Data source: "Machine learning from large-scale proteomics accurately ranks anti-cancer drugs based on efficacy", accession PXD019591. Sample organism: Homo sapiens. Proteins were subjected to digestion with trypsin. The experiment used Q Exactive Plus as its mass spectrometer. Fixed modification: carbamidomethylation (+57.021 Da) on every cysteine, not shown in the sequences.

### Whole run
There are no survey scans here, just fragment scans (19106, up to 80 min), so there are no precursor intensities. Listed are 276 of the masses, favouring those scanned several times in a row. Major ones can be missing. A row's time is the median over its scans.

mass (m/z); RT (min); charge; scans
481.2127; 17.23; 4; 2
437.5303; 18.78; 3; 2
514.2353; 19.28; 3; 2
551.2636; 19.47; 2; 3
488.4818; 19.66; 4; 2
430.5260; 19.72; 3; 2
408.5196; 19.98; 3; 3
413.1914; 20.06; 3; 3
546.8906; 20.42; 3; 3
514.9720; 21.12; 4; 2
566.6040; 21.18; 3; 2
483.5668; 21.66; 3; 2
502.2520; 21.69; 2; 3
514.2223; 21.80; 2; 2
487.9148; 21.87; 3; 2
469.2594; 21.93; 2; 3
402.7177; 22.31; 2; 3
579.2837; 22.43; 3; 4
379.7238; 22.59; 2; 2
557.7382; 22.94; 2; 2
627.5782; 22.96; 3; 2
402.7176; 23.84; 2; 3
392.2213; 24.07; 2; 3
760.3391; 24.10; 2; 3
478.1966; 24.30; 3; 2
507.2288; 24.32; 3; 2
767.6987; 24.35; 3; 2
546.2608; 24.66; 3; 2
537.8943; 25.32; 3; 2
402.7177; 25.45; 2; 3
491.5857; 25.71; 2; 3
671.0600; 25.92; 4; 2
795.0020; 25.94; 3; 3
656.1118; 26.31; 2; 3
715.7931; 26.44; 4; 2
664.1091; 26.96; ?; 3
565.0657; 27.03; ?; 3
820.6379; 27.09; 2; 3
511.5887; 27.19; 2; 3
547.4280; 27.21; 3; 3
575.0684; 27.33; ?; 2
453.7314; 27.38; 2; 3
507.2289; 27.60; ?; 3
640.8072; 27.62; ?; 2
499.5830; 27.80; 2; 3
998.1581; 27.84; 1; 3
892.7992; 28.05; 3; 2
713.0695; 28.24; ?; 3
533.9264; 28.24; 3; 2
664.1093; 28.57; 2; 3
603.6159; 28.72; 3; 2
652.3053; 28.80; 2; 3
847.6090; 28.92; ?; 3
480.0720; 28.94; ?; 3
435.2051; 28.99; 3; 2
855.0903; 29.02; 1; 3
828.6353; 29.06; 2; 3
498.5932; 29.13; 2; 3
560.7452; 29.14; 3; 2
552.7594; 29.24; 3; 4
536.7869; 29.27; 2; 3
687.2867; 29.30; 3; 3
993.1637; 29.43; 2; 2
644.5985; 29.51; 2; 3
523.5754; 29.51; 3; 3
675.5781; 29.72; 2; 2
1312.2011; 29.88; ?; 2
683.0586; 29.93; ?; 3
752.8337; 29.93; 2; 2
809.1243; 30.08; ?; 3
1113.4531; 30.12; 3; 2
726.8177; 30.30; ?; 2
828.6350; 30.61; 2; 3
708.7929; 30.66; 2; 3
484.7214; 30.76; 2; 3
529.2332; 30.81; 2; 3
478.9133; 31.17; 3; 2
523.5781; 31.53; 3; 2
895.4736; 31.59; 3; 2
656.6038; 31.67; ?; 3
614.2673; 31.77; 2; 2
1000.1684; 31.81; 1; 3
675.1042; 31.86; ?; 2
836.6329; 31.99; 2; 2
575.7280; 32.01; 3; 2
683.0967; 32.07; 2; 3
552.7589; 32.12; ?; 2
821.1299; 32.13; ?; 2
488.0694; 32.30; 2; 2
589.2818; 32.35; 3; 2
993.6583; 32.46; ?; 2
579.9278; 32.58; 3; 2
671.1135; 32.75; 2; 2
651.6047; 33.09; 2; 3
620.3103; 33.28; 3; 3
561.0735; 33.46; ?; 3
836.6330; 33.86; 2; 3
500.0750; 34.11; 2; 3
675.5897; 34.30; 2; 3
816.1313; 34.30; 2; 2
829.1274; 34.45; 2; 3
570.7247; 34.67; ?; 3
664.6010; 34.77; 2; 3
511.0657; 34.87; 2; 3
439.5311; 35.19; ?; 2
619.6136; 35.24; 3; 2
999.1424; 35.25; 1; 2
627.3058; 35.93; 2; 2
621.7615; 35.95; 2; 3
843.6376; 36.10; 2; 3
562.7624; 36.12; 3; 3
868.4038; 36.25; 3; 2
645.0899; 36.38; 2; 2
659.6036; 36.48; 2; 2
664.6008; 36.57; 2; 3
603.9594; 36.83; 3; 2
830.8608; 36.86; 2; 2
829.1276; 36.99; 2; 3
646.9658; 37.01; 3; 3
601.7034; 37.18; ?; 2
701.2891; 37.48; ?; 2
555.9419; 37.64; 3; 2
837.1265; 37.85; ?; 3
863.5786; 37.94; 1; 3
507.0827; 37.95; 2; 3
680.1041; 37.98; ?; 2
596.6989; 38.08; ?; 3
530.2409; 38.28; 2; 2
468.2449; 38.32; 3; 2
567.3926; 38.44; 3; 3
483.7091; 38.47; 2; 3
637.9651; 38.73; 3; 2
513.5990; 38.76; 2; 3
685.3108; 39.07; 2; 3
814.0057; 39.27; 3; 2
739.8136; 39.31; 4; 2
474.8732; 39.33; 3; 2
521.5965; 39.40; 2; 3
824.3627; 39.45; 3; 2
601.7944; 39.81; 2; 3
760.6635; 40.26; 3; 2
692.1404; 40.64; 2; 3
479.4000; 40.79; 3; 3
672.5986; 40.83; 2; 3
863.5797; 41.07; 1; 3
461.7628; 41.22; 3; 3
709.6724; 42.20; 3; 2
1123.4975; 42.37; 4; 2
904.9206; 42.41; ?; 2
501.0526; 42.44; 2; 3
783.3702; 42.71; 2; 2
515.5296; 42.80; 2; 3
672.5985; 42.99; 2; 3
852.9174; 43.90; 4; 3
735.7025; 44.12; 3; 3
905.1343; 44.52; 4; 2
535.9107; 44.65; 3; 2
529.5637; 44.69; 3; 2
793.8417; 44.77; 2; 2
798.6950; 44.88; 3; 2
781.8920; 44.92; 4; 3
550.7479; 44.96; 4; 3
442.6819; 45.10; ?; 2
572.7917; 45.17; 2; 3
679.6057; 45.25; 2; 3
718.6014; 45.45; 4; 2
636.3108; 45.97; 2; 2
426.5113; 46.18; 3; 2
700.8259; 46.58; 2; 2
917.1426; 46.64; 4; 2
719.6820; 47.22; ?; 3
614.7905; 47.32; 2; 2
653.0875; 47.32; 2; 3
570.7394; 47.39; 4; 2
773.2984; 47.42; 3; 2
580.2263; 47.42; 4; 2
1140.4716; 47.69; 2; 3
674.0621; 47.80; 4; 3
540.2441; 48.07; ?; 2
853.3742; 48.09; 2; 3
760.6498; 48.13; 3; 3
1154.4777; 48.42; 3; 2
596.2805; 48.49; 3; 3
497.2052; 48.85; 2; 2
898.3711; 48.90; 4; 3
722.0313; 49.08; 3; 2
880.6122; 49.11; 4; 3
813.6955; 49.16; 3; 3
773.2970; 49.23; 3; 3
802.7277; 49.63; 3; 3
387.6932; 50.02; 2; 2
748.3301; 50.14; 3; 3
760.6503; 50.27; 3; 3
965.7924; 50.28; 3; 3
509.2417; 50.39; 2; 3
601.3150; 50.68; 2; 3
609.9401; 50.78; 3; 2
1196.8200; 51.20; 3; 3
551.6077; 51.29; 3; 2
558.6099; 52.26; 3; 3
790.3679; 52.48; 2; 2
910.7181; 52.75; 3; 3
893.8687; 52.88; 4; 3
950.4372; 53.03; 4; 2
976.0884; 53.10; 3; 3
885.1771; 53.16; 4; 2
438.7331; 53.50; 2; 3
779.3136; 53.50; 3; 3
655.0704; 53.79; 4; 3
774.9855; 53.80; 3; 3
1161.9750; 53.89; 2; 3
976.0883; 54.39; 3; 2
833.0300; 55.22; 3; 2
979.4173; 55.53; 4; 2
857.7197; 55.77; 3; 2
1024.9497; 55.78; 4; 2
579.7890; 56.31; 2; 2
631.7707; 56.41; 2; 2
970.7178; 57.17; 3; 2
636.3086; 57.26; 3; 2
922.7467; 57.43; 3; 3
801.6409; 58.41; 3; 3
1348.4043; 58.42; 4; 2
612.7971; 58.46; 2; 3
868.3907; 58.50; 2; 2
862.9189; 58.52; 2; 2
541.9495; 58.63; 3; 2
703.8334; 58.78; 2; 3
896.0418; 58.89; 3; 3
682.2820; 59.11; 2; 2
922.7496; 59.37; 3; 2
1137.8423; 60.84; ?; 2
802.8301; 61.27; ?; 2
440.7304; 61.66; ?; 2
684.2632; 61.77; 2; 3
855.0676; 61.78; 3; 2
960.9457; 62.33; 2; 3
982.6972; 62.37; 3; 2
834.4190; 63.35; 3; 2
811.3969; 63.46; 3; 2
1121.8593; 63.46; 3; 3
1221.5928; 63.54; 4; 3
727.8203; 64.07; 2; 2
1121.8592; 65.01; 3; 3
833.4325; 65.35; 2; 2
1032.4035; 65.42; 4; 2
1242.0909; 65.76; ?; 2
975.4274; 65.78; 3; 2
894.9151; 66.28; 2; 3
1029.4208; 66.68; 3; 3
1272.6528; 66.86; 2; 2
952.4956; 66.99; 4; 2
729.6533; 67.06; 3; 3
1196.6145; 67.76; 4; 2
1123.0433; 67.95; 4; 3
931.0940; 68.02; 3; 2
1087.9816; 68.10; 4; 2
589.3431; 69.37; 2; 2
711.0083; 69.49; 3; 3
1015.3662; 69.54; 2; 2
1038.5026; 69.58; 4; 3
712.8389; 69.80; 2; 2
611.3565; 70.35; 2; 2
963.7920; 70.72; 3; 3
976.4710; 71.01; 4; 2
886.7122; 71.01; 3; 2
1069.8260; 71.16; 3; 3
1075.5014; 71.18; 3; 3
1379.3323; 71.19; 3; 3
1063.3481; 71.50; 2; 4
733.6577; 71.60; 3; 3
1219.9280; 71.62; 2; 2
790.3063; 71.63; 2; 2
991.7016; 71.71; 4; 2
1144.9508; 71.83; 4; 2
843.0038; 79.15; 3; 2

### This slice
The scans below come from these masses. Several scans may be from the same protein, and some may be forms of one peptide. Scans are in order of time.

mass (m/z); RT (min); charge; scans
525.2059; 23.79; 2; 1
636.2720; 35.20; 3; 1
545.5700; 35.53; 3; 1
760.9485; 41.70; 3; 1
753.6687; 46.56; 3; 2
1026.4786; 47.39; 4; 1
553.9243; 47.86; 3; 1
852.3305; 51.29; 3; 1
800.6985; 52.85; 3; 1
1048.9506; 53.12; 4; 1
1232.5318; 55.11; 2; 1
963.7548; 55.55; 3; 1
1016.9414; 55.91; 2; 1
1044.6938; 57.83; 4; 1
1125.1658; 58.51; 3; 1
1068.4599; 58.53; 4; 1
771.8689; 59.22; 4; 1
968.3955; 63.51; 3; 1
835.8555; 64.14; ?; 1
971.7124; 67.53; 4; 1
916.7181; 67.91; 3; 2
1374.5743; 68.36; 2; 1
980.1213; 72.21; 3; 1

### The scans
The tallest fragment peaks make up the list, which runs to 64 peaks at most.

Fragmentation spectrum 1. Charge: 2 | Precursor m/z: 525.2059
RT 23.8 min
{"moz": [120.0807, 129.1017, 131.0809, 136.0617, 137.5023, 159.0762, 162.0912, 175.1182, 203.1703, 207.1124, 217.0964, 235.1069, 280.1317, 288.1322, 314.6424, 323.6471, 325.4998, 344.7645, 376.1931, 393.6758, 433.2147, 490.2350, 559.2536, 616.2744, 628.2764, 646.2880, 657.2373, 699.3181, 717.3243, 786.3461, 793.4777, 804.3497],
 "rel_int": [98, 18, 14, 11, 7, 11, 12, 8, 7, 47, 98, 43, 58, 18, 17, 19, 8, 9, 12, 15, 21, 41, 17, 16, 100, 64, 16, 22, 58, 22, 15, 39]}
First choice: FSASS(+79.97)GGGGSR
Confidence: secure
Assignments:
- F immonium, 120.0807
- b_2-H2O, 217.0964
- y_8-H3PO4, 646.2880
- y_9-H3PO4, 717.3243
- y_7-H3PO4++, 280.1317
- a_2, 207.1124
- b_2, 235.1069
- y_6, 490.2350
- y_10-H3PO4, 804.3497
- y_5, 433.2147
- y_8-H3PO4++, 323.6471
- b_3-H2O, 288.1322
- y_7-H3PO4, 559.2536
- y_7, 657.2373
- internal-SA-CO, 131.0809
- y_4, 376.1931
- internal-SA, 159.0762
- y_1, 175.1182

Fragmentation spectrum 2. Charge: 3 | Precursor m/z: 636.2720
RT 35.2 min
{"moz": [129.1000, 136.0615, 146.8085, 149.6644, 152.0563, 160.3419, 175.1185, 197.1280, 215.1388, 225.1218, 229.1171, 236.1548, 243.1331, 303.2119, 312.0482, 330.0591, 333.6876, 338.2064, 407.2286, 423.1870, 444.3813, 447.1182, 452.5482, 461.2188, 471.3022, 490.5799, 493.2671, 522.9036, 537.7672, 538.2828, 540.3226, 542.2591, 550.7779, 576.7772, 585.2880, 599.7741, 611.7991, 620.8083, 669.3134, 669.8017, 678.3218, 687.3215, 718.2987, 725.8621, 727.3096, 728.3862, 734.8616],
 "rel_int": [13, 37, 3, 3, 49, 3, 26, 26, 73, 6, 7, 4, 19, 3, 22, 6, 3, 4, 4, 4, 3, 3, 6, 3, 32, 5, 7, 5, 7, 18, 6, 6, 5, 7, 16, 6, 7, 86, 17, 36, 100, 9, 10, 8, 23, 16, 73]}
First choice: EIIDAS(+79.97)DKEGMS(+79.97)PAKR
Confidence: secure
Assignments:
- a_2, 215.1388
- y_12-H3PO4++, 669.8017
- y_4, 471.3022
- y_1, 175.1185
- y_13-H3PO4++, 727.3096
- b_2, 243.1331
- y_7-H3PO4, 728.3862
- b_13-H3PO4++, 718.2987
- y_9-H3PO4++, 493.2671
- y_5-H3PO4, 540.3226
- b_2-H2O, 225.1218
- y_10-H3PO4++, 550.7779
- b_3-H2O, 338.2064
- y_4++, 236.1548
- y_2, 303.2119

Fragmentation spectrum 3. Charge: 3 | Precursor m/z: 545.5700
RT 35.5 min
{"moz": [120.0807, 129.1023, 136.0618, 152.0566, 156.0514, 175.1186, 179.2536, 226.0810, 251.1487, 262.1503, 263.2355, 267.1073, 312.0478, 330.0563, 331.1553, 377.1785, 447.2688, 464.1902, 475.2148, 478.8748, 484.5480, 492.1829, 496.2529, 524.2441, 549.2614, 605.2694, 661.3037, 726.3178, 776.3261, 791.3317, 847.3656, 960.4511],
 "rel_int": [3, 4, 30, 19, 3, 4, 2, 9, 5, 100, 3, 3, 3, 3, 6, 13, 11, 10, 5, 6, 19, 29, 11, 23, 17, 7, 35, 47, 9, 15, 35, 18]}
First choice: IS(+79.97)QEHLADHFDSR
Confidence: secure
Assignments:
- y_2, 262.1503
- y_5, 661.3037
- y_7, 847.3656
- y_4, 524.2441
- y_8, 960.4511
- y_9++, 549.2614
- y_3, 377.1785
- y_6, 776.3261
- y_10-NH3++, 605.2694
- y_5++, 331.1553
- internal-HL, 251.1487
- y_1, 175.1186
- internal-EH, 267.1073
- F immonium, 120.0807

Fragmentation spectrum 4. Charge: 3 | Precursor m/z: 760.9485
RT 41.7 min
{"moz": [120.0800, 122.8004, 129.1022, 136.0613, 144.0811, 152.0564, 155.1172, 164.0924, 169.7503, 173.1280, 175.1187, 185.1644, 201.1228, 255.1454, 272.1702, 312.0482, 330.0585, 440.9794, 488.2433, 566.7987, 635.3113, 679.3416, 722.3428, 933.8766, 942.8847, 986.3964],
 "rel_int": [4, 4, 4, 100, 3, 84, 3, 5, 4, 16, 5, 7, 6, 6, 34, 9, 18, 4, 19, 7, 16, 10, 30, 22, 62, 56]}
First choice: LSS(+79.97)SDRYSDAS(+79.97)DDSFSEPR
Confidence: outside chance
Lower-ranked matches: LSSS(+79.97)DRYSDAS(+79.97)DDSFSEPR [outside chance]; LSSSDRYS(+79.97)DAS(+79.97)DDSFSEPR [outside chance]; LSS(+79.97)SDRYS(+79.97)DASDDSFSEPR [outside chance]
Too few site-determining ions to place the modification firmly.
Assignments for the leading candidate:
- y_2, 272.1702
- y_6, 722.3428
- y_4, 488.2433
- y_5, 635.3113
- a_2, 173.1280
- y_2-NH3, 255.1454
- b_2, 201.1228
- y_1, 175.1187
- F immonium, 120.0800

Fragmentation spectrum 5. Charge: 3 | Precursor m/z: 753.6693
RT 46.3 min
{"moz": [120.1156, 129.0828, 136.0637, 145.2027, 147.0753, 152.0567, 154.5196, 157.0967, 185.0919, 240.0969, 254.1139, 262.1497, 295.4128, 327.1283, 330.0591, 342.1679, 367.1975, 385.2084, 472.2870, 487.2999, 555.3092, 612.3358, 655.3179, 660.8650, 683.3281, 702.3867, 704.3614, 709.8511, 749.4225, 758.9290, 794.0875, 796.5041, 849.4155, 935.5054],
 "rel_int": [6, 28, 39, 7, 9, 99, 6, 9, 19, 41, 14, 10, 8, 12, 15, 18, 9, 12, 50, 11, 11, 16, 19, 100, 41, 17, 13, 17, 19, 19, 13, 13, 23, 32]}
First choice: EQSSDLT(+79.97)PSGDVS(+79.97)PVKPLSR
Confidence: uncertain
Lower-ranked matches: EQS(+79.97)SDLTPSGDVS(+79.97)PVKPLSR [outside chance]; EQSS(+79.97)DLTPSGDVS(+79.97)PVKPLSR [outside chance]; EQSSDLT(+79.97)PS(+79.97)GDVSPVKPLSR [outside chance]
Too few site-determining ions to place the modification firmly.
Assignments for the leading candidate:
- y_13-H3PO4++, 660.8650
- y_4, 472.2870
- b_2-H2O, 240.0969
- y_13++, 709.8511
- y_12-H3PO4++, 612.3358
- y_7, 796.5041
- b_3-H2O, 327.1283
- y_2, 262.1497

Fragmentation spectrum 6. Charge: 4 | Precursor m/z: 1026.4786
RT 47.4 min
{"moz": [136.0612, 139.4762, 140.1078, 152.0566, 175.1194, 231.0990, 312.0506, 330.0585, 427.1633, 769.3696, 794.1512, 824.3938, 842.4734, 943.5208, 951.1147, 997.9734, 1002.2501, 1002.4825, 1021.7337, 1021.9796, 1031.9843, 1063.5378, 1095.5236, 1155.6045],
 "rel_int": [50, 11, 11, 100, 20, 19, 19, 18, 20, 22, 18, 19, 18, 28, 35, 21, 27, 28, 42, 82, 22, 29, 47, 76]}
First choice: ETMTIENPKLEDTAGDTGHSSLEAPRS(+79.97)PDTLAPVASER
Confidence: uncertain
Lower-ranked matches: ETMTIENPKLEDTAGDTGHSS(+79.97)LEAPRSPDTLAPVASER [outside chance]; ETMTIENPKLEDTAGDTGHS(+79.97)SLEAPRSPDTLAPVASER [outside chance]
Too few site-determining ions to place the modification firmly.
Assignments for the leading candidate:
- parent-H2O++++, 1021.9796
- y_11, 1155.6045
- y_31+++, 1095.5236
- y_9, 943.5208
- y_19++, 1031.9843
- y_1, 175.1194
- b_2, 231.0990
- y_8, 842.4734

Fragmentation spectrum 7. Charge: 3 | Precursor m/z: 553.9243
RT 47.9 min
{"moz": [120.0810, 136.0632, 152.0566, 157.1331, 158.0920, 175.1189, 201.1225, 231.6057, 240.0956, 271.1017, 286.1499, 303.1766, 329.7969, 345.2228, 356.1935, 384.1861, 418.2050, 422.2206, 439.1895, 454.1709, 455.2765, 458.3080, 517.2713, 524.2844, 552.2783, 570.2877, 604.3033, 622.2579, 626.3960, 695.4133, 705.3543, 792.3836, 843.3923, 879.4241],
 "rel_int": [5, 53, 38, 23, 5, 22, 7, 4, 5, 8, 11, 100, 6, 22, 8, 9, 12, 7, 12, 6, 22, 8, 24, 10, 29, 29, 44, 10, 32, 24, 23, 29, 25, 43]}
First choice: SGS(+79.97)GISVISSTSVDQR
Confidence: uncertain
Lower-ranked matches: S(+79.97)GSGISVISSTSVDQR [outside chance]; SGSGIS(+79.97)VISSTSVDQR [outside chance]
Too few site-determining ions to place the modification firmly.
Assignments for the leading candidate:
- y_2, 303.1766
- y_5, 604.3033
- y_8, 879.4241
- b_7-H3PO4, 570.2877
- y_7, 792.3836
- y_4, 517.2713
- y_6, 705.3543
- y_1, 175.1189
- y_3, 418.2050
- y_2-NH3, 286.1499
- b_5-H3PO4, 384.1861
- b_4-H3PO4, 271.1017
- internal-IS, 201.1225
- y_1-NH3, 158.0920

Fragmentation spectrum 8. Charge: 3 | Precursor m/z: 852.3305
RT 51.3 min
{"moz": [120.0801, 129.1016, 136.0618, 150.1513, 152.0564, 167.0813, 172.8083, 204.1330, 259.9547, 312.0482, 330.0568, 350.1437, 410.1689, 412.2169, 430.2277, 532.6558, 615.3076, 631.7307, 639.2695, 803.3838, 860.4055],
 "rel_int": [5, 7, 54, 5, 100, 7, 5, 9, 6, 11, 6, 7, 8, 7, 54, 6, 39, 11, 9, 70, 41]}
First choice: TGS(+79.97)PSSSASACS(+79.97)PGGMLSSAGGAPEGK
Confidence: outside chance
Lower-ranked matches: TGSPS(+79.97)SSASACS(+79.97)PGGMLSSAGGAPEGK [outside chance]; TGSPSSS(+79.97)ASACS(+79.97)PGGMLSSAGGAPEGK [outside chance]; TGSPSSSAS(+79.97)ACS(+79.97)PGGMLSSAGGAPEGK [outside chance]
Too few site-determining ions to place the modification firmly.
Assignments for the leading candidate:
- y_4, 430.2277
- y_10, 860.4055
- y_7, 615.3076
- y_2, 204.1330
- y_1-H2O, 129.1016
- y_4-H2O, 412.2169

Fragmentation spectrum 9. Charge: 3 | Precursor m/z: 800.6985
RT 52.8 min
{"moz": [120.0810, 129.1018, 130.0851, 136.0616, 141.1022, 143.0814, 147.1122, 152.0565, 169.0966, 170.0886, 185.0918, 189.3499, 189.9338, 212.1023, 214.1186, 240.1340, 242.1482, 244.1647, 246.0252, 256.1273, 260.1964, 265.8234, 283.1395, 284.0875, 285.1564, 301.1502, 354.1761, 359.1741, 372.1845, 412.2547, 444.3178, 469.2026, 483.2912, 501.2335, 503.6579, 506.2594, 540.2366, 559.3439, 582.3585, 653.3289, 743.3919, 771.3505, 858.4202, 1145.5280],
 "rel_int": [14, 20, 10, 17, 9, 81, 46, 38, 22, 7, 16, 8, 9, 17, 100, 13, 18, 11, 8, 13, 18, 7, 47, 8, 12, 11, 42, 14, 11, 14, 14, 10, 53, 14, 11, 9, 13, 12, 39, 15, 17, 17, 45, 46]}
First choice: AAAASAAEAGIATTGTEDS(+79.97)DDALLK
Confidence: secure
Assignments:
- b_3, 214.1186
- b_2, 143.0814
- y_11-H3PO4, 1145.5280
- y_1, 147.1122
- y_8-H3PO4, 858.4202
- b_5-H2O, 354.1761
- y_1-H2O, 129.1018
- internal-AGI, 242.1482
- y_2, 260.1964
- y_7-H3PO4, 743.3919
- y_4, 444.3178
- y_5, 559.3439
- b_4, 285.1564
- internal-AAAS, 301.1502
- b_5, 372.1845
- y_1-NH3, 130.0851

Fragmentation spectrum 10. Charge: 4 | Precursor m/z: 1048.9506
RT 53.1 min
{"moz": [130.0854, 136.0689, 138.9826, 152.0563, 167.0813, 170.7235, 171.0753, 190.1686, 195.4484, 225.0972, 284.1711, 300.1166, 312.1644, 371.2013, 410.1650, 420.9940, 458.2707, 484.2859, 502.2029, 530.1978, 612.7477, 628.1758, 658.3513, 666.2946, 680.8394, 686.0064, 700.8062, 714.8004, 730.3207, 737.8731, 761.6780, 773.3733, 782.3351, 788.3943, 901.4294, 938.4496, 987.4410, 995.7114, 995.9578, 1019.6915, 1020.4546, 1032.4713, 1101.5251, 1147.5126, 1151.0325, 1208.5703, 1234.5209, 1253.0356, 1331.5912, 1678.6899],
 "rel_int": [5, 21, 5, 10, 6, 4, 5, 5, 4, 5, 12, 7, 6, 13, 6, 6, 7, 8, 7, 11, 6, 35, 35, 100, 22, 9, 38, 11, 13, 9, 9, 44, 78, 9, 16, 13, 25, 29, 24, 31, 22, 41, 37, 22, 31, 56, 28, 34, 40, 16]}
First choice: QS(+79.97)PDHPTVGAGVLHITENGPTEVDYS(+79.97)PSDMQDSSLSHK
Confidence: probable
Assignments:
- y_12++, 666.2946
- y_14-H3PO4++, 782.3351
- y_7, 773.3733
- y_9, 1032.4713
- y_12, 1331.5912
- y_13-H3PO4++, 700.8062
- y_6, 658.3513
- b_5-NH3, 628.1758
- y_11, 1234.5209
- b_19-NH3++, 987.4410
- b_19++, 995.9578
- y_10, 1147.5126
- y_8, 901.4294
- y_15-H3PO4, 1678.6899
- y_3, 371.2013
- b_14-NH3++, 730.3207
- y_2, 284.1711
- y_4, 484.2859
- internal-PSD, 300.1166
- b_4-H3PO4, 410.1650
- y_1-NH3, 130.0854
- internal-SH, 225.0972

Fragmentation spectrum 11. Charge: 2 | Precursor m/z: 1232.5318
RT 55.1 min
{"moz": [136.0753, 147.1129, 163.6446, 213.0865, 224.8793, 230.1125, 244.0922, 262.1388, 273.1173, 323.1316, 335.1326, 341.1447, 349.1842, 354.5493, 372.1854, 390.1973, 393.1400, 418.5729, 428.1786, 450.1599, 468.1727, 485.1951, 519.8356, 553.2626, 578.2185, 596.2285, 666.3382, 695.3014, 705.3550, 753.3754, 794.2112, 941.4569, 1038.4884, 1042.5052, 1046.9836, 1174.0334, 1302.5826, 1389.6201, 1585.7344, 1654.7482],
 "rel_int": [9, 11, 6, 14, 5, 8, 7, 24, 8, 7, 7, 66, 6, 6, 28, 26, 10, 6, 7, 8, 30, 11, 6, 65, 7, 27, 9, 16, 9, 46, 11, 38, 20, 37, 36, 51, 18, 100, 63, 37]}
First choice: QGSPDQVS(+79.97)PVSEMTSTSLYQDK
Confidence: secure
Assignments:
- y_12, 1389.6201
- internal-PDQ, 341.1447
- y_4, 553.2626
- y_14, 1585.7344
- y_6, 753.3754
- y_8, 941.4569
- y_9, 1042.5052
- y_15-H3PO4, 1654.7482
- b_5-NH3, 468.1727
- y_3-H2O, 372.1854
- b_6-NH3, 596.2285
- y_3, 390.1973
- y_2, 262.1388
- y_11, 1302.5826
- y_12++, 695.3014
- internal-PD, 213.0865
- b_5, 485.1951
- y_1, 147.1129
- Y immonium, 136.0753
- y_5, 666.3382
- b_3, 273.1173
- internal-SPDQ, 428.1786
- internal-DQ, 244.0922

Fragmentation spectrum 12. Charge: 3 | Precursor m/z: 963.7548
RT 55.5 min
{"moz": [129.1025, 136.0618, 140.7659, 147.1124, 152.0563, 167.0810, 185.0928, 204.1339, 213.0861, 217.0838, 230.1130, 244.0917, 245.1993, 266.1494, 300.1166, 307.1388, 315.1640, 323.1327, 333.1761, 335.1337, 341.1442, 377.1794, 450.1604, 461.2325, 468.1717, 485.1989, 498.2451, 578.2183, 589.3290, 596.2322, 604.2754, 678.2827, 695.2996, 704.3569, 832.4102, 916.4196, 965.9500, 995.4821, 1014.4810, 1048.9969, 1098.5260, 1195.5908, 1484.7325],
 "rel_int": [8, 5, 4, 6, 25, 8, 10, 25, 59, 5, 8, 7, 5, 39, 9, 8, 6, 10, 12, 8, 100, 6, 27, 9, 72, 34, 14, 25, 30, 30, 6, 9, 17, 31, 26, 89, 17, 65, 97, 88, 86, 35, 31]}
First choice: (-17.03)-QGSPDQVS(+79.97)PVSEMTSTSLYQDKQEGK
Confidence: secure
Assignments:
- internal-PDQ, 341.1442
- y_18++, 1014.4810
- y_16++, 916.4196
- y_19-H3PO4++, 1048.9969
- y_20-H3PO4++, 1098.5260
- b_5, 468.1717
- y_8, 995.4821
- internal-PD, 213.0861
- y_10, 1195.5908
- y_6, 704.3569
- y_13, 1484.7325
- y_5, 589.3290
- b_6, 596.2322
- b_5-H2O, 450.1604
- y_7, 832.4102
- b_6-H2O, 578.2183
- y_2, 204.1339
- y_17++, 965.9500
- b_7, 695.2996
- y_8++, 498.2451
- y_3, 333.1761
- internal-SP, 185.0928
- y_4, 461.2325
- internal-SPD, 300.1166
- y_1-H2O, 129.1025
- internal-SP-H2O, 167.0810
- b_4-H2O, 335.1337
- internal-DQ, 244.0917
- y_3-H2O, 315.1640
- y_1, 147.1124

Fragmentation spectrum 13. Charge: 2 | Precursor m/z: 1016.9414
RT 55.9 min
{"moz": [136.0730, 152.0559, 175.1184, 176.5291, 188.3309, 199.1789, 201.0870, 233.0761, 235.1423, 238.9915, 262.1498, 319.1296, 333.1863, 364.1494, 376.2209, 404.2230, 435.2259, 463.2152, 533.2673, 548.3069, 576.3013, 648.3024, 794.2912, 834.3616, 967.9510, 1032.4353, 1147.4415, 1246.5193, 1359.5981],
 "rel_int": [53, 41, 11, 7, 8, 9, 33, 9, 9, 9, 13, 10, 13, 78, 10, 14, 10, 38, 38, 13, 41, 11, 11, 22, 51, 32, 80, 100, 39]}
First choice: AEYVLIVDS(+79.97)EGEDEAASR
Confidence: secure
Assignments:
- y_12-H3PO4, 1246.5193
- y_11-H3PO4, 1147.4415
- b_3, 364.1494
- Y immonium, 136.0730
- parent-H3PO4++, 967.9510
- b_5, 576.3013
- y_13-H3PO4, 1359.5981
- b_4, 463.2152
- y_5, 533.2673
- b_2, 201.0870
- y_10-H3PO4, 1032.4353
- y_8, 834.3616
- y_4, 404.2230
- y_2, 262.1498
- a_5, 548.3069
- y_3, 333.1863
- y_6, 648.3024
- y_1, 175.1184
- a_4, 435.2259
- internal-YVL, 376.2209

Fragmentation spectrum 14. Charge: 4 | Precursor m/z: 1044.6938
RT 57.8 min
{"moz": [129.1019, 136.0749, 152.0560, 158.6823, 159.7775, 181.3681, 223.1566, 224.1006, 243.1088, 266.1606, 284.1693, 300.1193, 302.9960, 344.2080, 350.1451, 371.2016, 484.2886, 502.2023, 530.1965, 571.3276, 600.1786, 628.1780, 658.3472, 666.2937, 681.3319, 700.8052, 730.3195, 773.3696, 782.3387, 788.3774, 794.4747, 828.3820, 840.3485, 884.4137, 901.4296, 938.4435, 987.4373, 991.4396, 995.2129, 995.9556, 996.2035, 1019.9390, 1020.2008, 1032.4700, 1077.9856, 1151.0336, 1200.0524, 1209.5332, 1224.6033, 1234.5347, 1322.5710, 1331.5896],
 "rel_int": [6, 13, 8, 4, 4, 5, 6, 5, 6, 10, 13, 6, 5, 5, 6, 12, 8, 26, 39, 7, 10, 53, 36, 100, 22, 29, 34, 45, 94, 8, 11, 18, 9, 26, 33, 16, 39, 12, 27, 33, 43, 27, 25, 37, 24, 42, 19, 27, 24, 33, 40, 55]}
Against scan 10, this peptide measures about 17.03 Da lighter. Recurring here: scan 10's y_4, y_6, y_7, y_8, y_9, y_11, y_12 and y_12++. Moved by the same mass, divided by the ion's charge: scan 10's b_19++ to 987.4373.
First choice: (-17.03)-QS(+79.97)PDHPTVGAGVLHITENGPTEVDYS(+79.97)PSDMQDSSLSHK
Confidence: probable
Assignments:
- y_12++, 666.2937
- y_14-H3PO4++, 782.3387
- y_12, 1331.5896
- b_5, 628.1780
- y_7, 773.3696
- b_22++, 1151.0336
- b_13, 1322.5710
- b_19++, 987.4373
- b_5-H3PO4, 530.1965
- y_9, 1032.4700
- y_6, 658.3472
- b_14++, 730.3195
- y_11, 1234.5347
- y_8, 901.4296
- y_13-H3PO4++, 700.8052
- y_8-NH3, 884.4137
- parent-H3PO4++++, 1020.2008
- b_13-H3PO4, 1224.6033
- b_21-NH3++, 1077.9856
- b_14-H3PO4++, 681.3319
- b_16-H2O++, 828.3820
- b_19-H3PO4++, 938.4435
- y_2, 284.1693
- Y immonium, 136.0749
- y_3, 371.2016
- y_2-H2O, 266.1606
- a_5, 600.1786
- y_4, 484.2886
- y_5, 571.3276
- y_1-H2O, 129.1019
- internal-PSD, 300.1193
- internal-PDH, 350.1451

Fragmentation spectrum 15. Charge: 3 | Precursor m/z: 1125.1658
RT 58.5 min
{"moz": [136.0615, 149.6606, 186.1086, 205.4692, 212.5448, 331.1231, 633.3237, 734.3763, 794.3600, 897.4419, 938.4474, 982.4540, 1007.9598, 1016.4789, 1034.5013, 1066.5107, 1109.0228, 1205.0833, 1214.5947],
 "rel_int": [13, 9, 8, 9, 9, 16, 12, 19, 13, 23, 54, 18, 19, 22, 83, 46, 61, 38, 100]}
First choice: TATNDEESPLSVSS(+79.97)PEGTGTWLHYTSGVGTGR
Confidence: uncertain
Lower-ranked matches: TATNDEESPLSVS(+79.97)SPEGTGTWLHYTSGVGTGR [outside chance]
Too few site-determining ions to place the modification firmly.
Assignments for the leading candidate:
- y_24-H3PO4++, 1214.5947
- y_10, 1034.5013
- y_18++, 938.4474
- y_9, 897.4419
- y_10-H2O, 1016.4789
- y_8, 734.3763
- internal-TND, 331.1231
- y_7, 633.3237

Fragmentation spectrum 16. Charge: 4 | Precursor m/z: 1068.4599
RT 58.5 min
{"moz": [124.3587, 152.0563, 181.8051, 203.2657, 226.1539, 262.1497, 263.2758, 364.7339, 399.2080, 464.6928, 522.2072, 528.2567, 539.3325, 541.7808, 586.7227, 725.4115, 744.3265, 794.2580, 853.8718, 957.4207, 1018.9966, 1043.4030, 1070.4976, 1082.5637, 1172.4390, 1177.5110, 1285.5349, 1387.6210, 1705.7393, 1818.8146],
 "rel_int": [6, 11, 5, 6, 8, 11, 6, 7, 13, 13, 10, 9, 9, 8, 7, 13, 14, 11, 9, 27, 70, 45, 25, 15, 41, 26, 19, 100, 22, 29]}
First choice: RPTLAWLEDSSSCSDIPKLEGDSDDLLEDS(+79.97)DSEEHSR
Confidence: probable
Assignments:
- y_9-H3PO4, 1043.4030
- y_10-H3PO4, 1172.4390
- b_16, 1818.8146
- b_15, 1705.7393
- y_11-H3PO4, 1285.5349
- b_9, 1082.5637
- y_6, 744.3265
- b_6, 725.4115
- y_3, 399.2080
- y_8-H3PO4++, 464.6928
- y_2, 262.1497
- y_9-H3PO4++, 522.2072
- y_4, 528.2567
- b_5, 539.3325
- internal-PK, 226.1539
- b_9++, 541.7808
- y_10-H3PO4++, 586.7227

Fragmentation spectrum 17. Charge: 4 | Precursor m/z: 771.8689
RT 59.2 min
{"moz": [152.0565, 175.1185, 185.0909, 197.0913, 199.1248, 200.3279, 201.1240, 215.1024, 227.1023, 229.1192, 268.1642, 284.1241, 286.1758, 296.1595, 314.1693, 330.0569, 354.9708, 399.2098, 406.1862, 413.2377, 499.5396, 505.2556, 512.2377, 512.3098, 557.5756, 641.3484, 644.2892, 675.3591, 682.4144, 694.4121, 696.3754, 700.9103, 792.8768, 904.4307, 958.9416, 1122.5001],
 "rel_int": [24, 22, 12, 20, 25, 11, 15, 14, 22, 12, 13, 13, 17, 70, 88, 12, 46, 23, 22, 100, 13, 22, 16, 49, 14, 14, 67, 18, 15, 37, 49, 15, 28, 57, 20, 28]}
First choice: (+42.01)-ATVVVEATEPEPSGSIANPAASTS(+79.97)PSLSHR
Confidence: uncertain
Lower-ranked matches: (+42.01)-ATVVVEATEPEPSGSIANPAAS(+79.97)TSPSLSHR [outside chance]; (+42.01)-ATVVVEATEPEPSGS(+79.97)IANPAASTSPSLSHR [outside chance]; (+42.01)-ATVVVEATEPEPS(+79.97)GSIANPAASTSPSLSHR [outside chance]
Too few site-determining ions to place the modification firmly.
Assignments for the leading candidate:
- b_4, 413.2377
- b_3, 314.1693
- b_3-H2O, 296.1595
- y_6, 696.3754
- b_5, 512.3098
- y_10, 1122.5001
- y_3, 399.2098
- y_1, 175.1185
- internal-EP, 227.1023
- y_19++, 958.9416
- b_2-H2O, 197.0913
- a_3, 286.1758
- internal-TV, 201.1240
- b_6, 641.3484
- b_2, 215.1024
- internal-VE, 229.1192
- internal-PS, 185.0909

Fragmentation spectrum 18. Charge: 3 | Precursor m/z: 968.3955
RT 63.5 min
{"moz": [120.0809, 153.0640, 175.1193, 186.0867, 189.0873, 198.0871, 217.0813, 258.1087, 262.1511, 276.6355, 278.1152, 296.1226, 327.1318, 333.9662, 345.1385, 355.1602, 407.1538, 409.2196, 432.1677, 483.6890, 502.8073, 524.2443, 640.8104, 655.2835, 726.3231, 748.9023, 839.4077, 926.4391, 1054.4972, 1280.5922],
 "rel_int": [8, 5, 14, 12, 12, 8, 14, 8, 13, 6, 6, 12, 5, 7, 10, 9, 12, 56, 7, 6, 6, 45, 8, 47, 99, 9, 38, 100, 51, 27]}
First choice: SEQSSM(+15.99)SIEFGQES(+79.97)PEQSLAMDFSR
Confidence: favoured
Lower-ranked matches: SEQSSM(+15.99)S(+79.97)IEFGQESPEQSLAMDFSR [outside chance]; SEQSS(+79.97)M(+15.99)SIEFGQESPEQSLAMDFSR [outside chance]; SEQS(+79.97)SM(+15.99)SIEFGQESPEQSLAMDFSR [outside chance]
Too few site-determining ions to place the modification firmly.
Assignments for the leading candidate:
- y_8, 926.4391
- y_6, 726.3231
- y_3, 409.2196
- y_9, 1054.4972
- y_5, 655.2835
- y_4, 524.2443
- y_7, 839.4077
- y_11, 1280.5922
- b_2, 217.0813
- y_1, 175.1193
- y_2, 262.1511
- internal-GQ, 186.0867
- a_2, 189.0873
- b_3, 345.1385
- internal-PEQ, 355.1602
- F immonium, 120.0809
- internal-EQ, 258.1087
- b_4, 432.1677
- b_3-H2O, 327.1318

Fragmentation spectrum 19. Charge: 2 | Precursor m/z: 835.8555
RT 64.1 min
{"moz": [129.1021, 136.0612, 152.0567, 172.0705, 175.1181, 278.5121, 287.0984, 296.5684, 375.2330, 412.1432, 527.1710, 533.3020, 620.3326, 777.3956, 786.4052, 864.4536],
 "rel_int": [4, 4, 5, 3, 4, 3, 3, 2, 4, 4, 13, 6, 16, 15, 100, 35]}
First choice: (-17.03)-QENGDLS(+79.97)PFSGTSLR
Confidence: secure
Assignments:
- y_8, 864.4536
- y_6, 620.3326
- b_5, 527.1710
- y_5, 533.3020
- y_1, 175.1181
- y_3, 375.2330
- b_4, 412.1432
- internal-NGD, 287.0984

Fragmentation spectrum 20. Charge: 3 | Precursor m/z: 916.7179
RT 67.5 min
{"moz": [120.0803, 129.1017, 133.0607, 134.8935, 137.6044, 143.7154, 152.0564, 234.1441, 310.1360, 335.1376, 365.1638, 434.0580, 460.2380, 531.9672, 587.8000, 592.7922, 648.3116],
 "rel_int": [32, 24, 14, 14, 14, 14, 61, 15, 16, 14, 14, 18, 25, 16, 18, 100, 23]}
First choice: SGVDQMDLFGDMST(+79.97)PPDLNSPTESK
Confidence: outside chance
Lower-ranked matches: SGVDQMDLFGDMS(+79.97)TPPDLNSPTESK [outside chance]; S(+79.97)GVDQMDLFGDMSTPPDLNSPTESK [outside chance]
Too few site-determining ions to place the modification firmly.
Assignments for the leading candidate:
- y_11++, 592.7922
- F immonium, 120.0803
- y_1-H2O, 129.1017
- y_6, 648.3116
- y_2, 234.1441

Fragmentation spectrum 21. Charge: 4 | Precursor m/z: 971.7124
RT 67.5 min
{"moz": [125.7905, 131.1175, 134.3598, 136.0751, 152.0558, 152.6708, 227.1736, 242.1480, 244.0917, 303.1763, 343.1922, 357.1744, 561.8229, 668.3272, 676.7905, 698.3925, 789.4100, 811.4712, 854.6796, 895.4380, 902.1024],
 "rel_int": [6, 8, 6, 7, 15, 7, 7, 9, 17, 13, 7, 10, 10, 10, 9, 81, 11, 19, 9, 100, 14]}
First choice: LQDIS(+79.97)ELLATGAGLSESEAEPDGDHNITELPQAVAGR
Confidence: outside chance
Lower-ranked matches: LQDISELLATGAGLSES(+79.97)EAEPDGDHNITELPQAVAGR [outside chance]; LQDISELLATGAGLS(+79.97)ESEAEPDGDHNITELPQAVAGR [outside chance]; LQDISELLAT(+79.97)GAGLSESEAEPDGDHNITELPQAVAGR [outside chance]
Too few site-determining ions to place the modification firmly.
Assignments for the leading candidate:
- y_17++, 895.4380
- y_7, 698.3925
- y_8, 811.4712
- internal-QD, 244.0917
- y_3, 303.1763
- y_15++, 789.4100
- b_3, 357.1744
- b_6-H3PO4, 668.3272
- b_2, 242.1480
- internal-LATG, 343.1922
- internal-LL, 227.1736

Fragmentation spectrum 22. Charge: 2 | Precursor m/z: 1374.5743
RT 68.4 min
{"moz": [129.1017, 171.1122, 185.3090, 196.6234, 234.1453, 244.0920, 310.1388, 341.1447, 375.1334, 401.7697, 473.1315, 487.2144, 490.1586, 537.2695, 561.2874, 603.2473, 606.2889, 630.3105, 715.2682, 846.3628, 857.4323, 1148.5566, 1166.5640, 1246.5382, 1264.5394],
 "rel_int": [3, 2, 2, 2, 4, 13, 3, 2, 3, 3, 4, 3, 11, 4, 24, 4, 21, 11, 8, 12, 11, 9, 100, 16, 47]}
First choice: SGVDQMDLFGDMSTPPDLNS(+79.97)PTESK
Confidence: probable
Assignments:
- y_11-H3PO4, 1166.5640
- y_11, 1264.5394
- y_5, 561.2874
- y_11-H2O, 1246.5382
- internal-DQ, 244.0920
- b_8, 846.3628
- internal-DQMD, 490.1586
- y_8-H3PO4, 857.4323
- y_6-H3PO4, 630.3105
- b_7-H2O, 715.2682
- internal-PPDLN, 537.2695
- y_2, 234.1453
- internal-DQM, 375.1334
- y_1-H2O, 129.1017
- internal-PPD, 310.1388
- b_5, 487.2144
- b_4-H2O, 341.1447

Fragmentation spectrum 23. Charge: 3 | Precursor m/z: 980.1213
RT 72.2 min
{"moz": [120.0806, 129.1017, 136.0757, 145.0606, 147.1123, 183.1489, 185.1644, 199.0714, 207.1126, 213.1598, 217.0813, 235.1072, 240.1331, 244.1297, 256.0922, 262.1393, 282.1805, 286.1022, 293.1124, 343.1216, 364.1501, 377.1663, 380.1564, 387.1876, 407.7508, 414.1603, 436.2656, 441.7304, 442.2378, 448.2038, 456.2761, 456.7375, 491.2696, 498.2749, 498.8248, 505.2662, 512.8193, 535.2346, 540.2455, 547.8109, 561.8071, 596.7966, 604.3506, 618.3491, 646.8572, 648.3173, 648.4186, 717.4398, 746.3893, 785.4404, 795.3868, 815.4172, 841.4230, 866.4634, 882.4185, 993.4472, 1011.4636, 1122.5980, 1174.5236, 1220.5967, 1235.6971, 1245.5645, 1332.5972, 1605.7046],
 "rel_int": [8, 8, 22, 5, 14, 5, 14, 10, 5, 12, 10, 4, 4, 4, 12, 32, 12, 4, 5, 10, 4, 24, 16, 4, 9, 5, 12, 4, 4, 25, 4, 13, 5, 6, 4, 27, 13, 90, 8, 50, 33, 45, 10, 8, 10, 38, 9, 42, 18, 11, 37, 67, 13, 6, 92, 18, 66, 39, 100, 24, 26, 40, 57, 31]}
First choice: VLS(+79.97)PLRS(+79.97)PPLIGSESAYESFLSADDK
Confidence: secure
Assignments:
- y_10, 1174.5236
- y_8, 882.4185
- y_5, 535.2346
- b_7-H3PO4, 815.4172
- y_9, 1011.4636
- y_12, 1332.5972
- y_11, 1245.5645
- b_10-H3PO4, 1122.5980
- y_6, 648.3173
- y_7, 795.3868
- b_10-H3PO4++, 561.8071
- y_2, 262.1393
- y_15, 1605.7046
- b_9-H3PO4++, 505.2662
- b_11-H3PO4, 1235.6971
- y_4, 448.2038
- b_10, 1220.5967
- y_3, 377.1663
- Y immonium, 136.0757
- b_6, 746.3893
- y_9-H2O, 993.4472
- b_3, 380.1564
- a_2, 185.1644
- y_1, 147.1123
- b_8-H3PO4++, 456.7375
- b_3-H3PO4, 282.1805
- b_2, 213.1598
- internal-SE, 217.0813
- internal-SE-H2O, 199.0714
- b_12-H3PO4++, 646.8572
- b_6-H3PO4, 648.4186
- F immonium, 120.0806
- b_11-H3PO4++, 618.3491
- y_1-H2O, 129.1017
- internal-AY-CO, 207.1126
- internal-YE, 293.1124
- internal-GS, 145.0606
- internal-AY, 235.1072
- internal-IGSE, 387.1876
- internal-AYE, 364.1501
- y_2-H2O, 244.1297

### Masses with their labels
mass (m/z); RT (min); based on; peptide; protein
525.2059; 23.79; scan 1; FSASS(+79.97)GGGGSR; EIF4G2
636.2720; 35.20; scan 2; EIIDAS(+79.97)DKEGMS(+79.97)PAKR; PRP4K
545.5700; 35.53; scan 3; IS(+79.97)QEHLADHFDSR; PLCG1 (or a close relative)
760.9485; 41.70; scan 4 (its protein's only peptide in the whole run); LSS(+79.97)SDRYSDAS(+79.97)DDSFSEPR (only a guess); CTPS2, if the peptide is right (rests on one peptide)
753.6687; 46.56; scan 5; EQSSDLT(+79.97)PSGDVS(+79.97)PVKPLSR (site uncertain); DGCR8
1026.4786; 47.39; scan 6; ETMTIENPKLEDTAGDTGHSSLEAPRS(+79.97)PDTLAPVASER (only a guess); CTIF, if the peptide is right
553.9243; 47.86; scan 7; SGS(+79.97)GISVISSTSVDQR (site uncertain); ITSN1
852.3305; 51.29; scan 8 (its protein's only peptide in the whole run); TGS(+79.97)PSSSASACS(+79.97)PGGMLSSAGGAPEGK (only a guess); ZNF503, if the peptide is right (rests on one peptide)
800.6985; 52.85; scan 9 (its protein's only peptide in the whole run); AAAASAAEAGIATTGTEDS(+79.97)DDALLK; PIPSL (or a close relative) (rests on one peptide)
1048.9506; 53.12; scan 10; QS(+79.97)PDHPTVGAGVLHITENGPTEVDYS(+79.97)PSDMQDSSLSHK; MAP1B
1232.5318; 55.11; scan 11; QGSPDQVS(+79.97)PVSEMTSTSLYQDK; MAP1B
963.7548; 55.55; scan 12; (-17.03)-QGSPDQVS(+79.97)PVSEMTSTSLYQDKQEGK; MAP1B
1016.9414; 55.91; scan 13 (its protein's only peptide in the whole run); AEYVLIVDS(+79.97)EGEDEAASR; MLIP (rests on one peptide)
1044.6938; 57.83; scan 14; (-17.03)-QS(+79.97)PDHPTVGAGVLHITENGPTEVDYS(+79.97)PSDMQDSSLSHK; MAP1B
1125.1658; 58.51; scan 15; TATNDEESPLSVSS(+79.97)PEGTGTWLHYTSGVGTGR (only a guess); PPIP5K2, if the peptide is right
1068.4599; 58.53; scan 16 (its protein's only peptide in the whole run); RPTLAWLEDSSSCSDIPKLEGDSDDLLEDS(+79.97)DSEEHSR; BIRC6 (rests on one peptide)
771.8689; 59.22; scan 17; (+42.01)-ATVVVEATEPEPSGSIANPAASTS(+79.97)PSLSHR (only a guess); MAP1B, if the peptide is right
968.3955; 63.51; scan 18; SEQSSM(+15.99)SIEFGQES(+79.97)PEQSLAMDFSR (site uncertain); MAP1B
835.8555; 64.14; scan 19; (-17.03)-QENGDLS(+79.97)PFSGTSLR; PLCG1
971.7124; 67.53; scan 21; LQDIS(+79.97)ELLATGAGLSESEAEPDGDHNITELPQAVAGR (only a guess); PPAN, if the peptide is right
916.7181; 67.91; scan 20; SGVDQMDLFGDMST(+79.97)PPDLNSPTESK (only a guess); DAB2, if the peptide is right
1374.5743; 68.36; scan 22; SGVDQMDLFGDMSTPPDLNS(+79.97)PTESK; DAB2
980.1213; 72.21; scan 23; VLS(+79.97)PLRS(+79.97)PPLIGSESAYESFLSADDK; MAP1B

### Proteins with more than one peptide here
- Scans 3 and 19: 2 peptides of Isoform 2 of 1-phosphatidylinositol 4,5-bisphosphate phosphodiesterase gamma-1 (PLCG1, P19174-2). These scans cover residues 1216-1230 and 1263-1275 of its 1291 residues. 1 of the peptides could also come from a close relative.
- Scans 10, 11, 12, 14, 18 and 23: 5 peptides of Microtubule-associated protein 1B (MAP1B, P46821). These scans cover residues 1394-1419, 1436-1461 and 1640-1702 of its 2468 residues. Scan 17 may belong here too.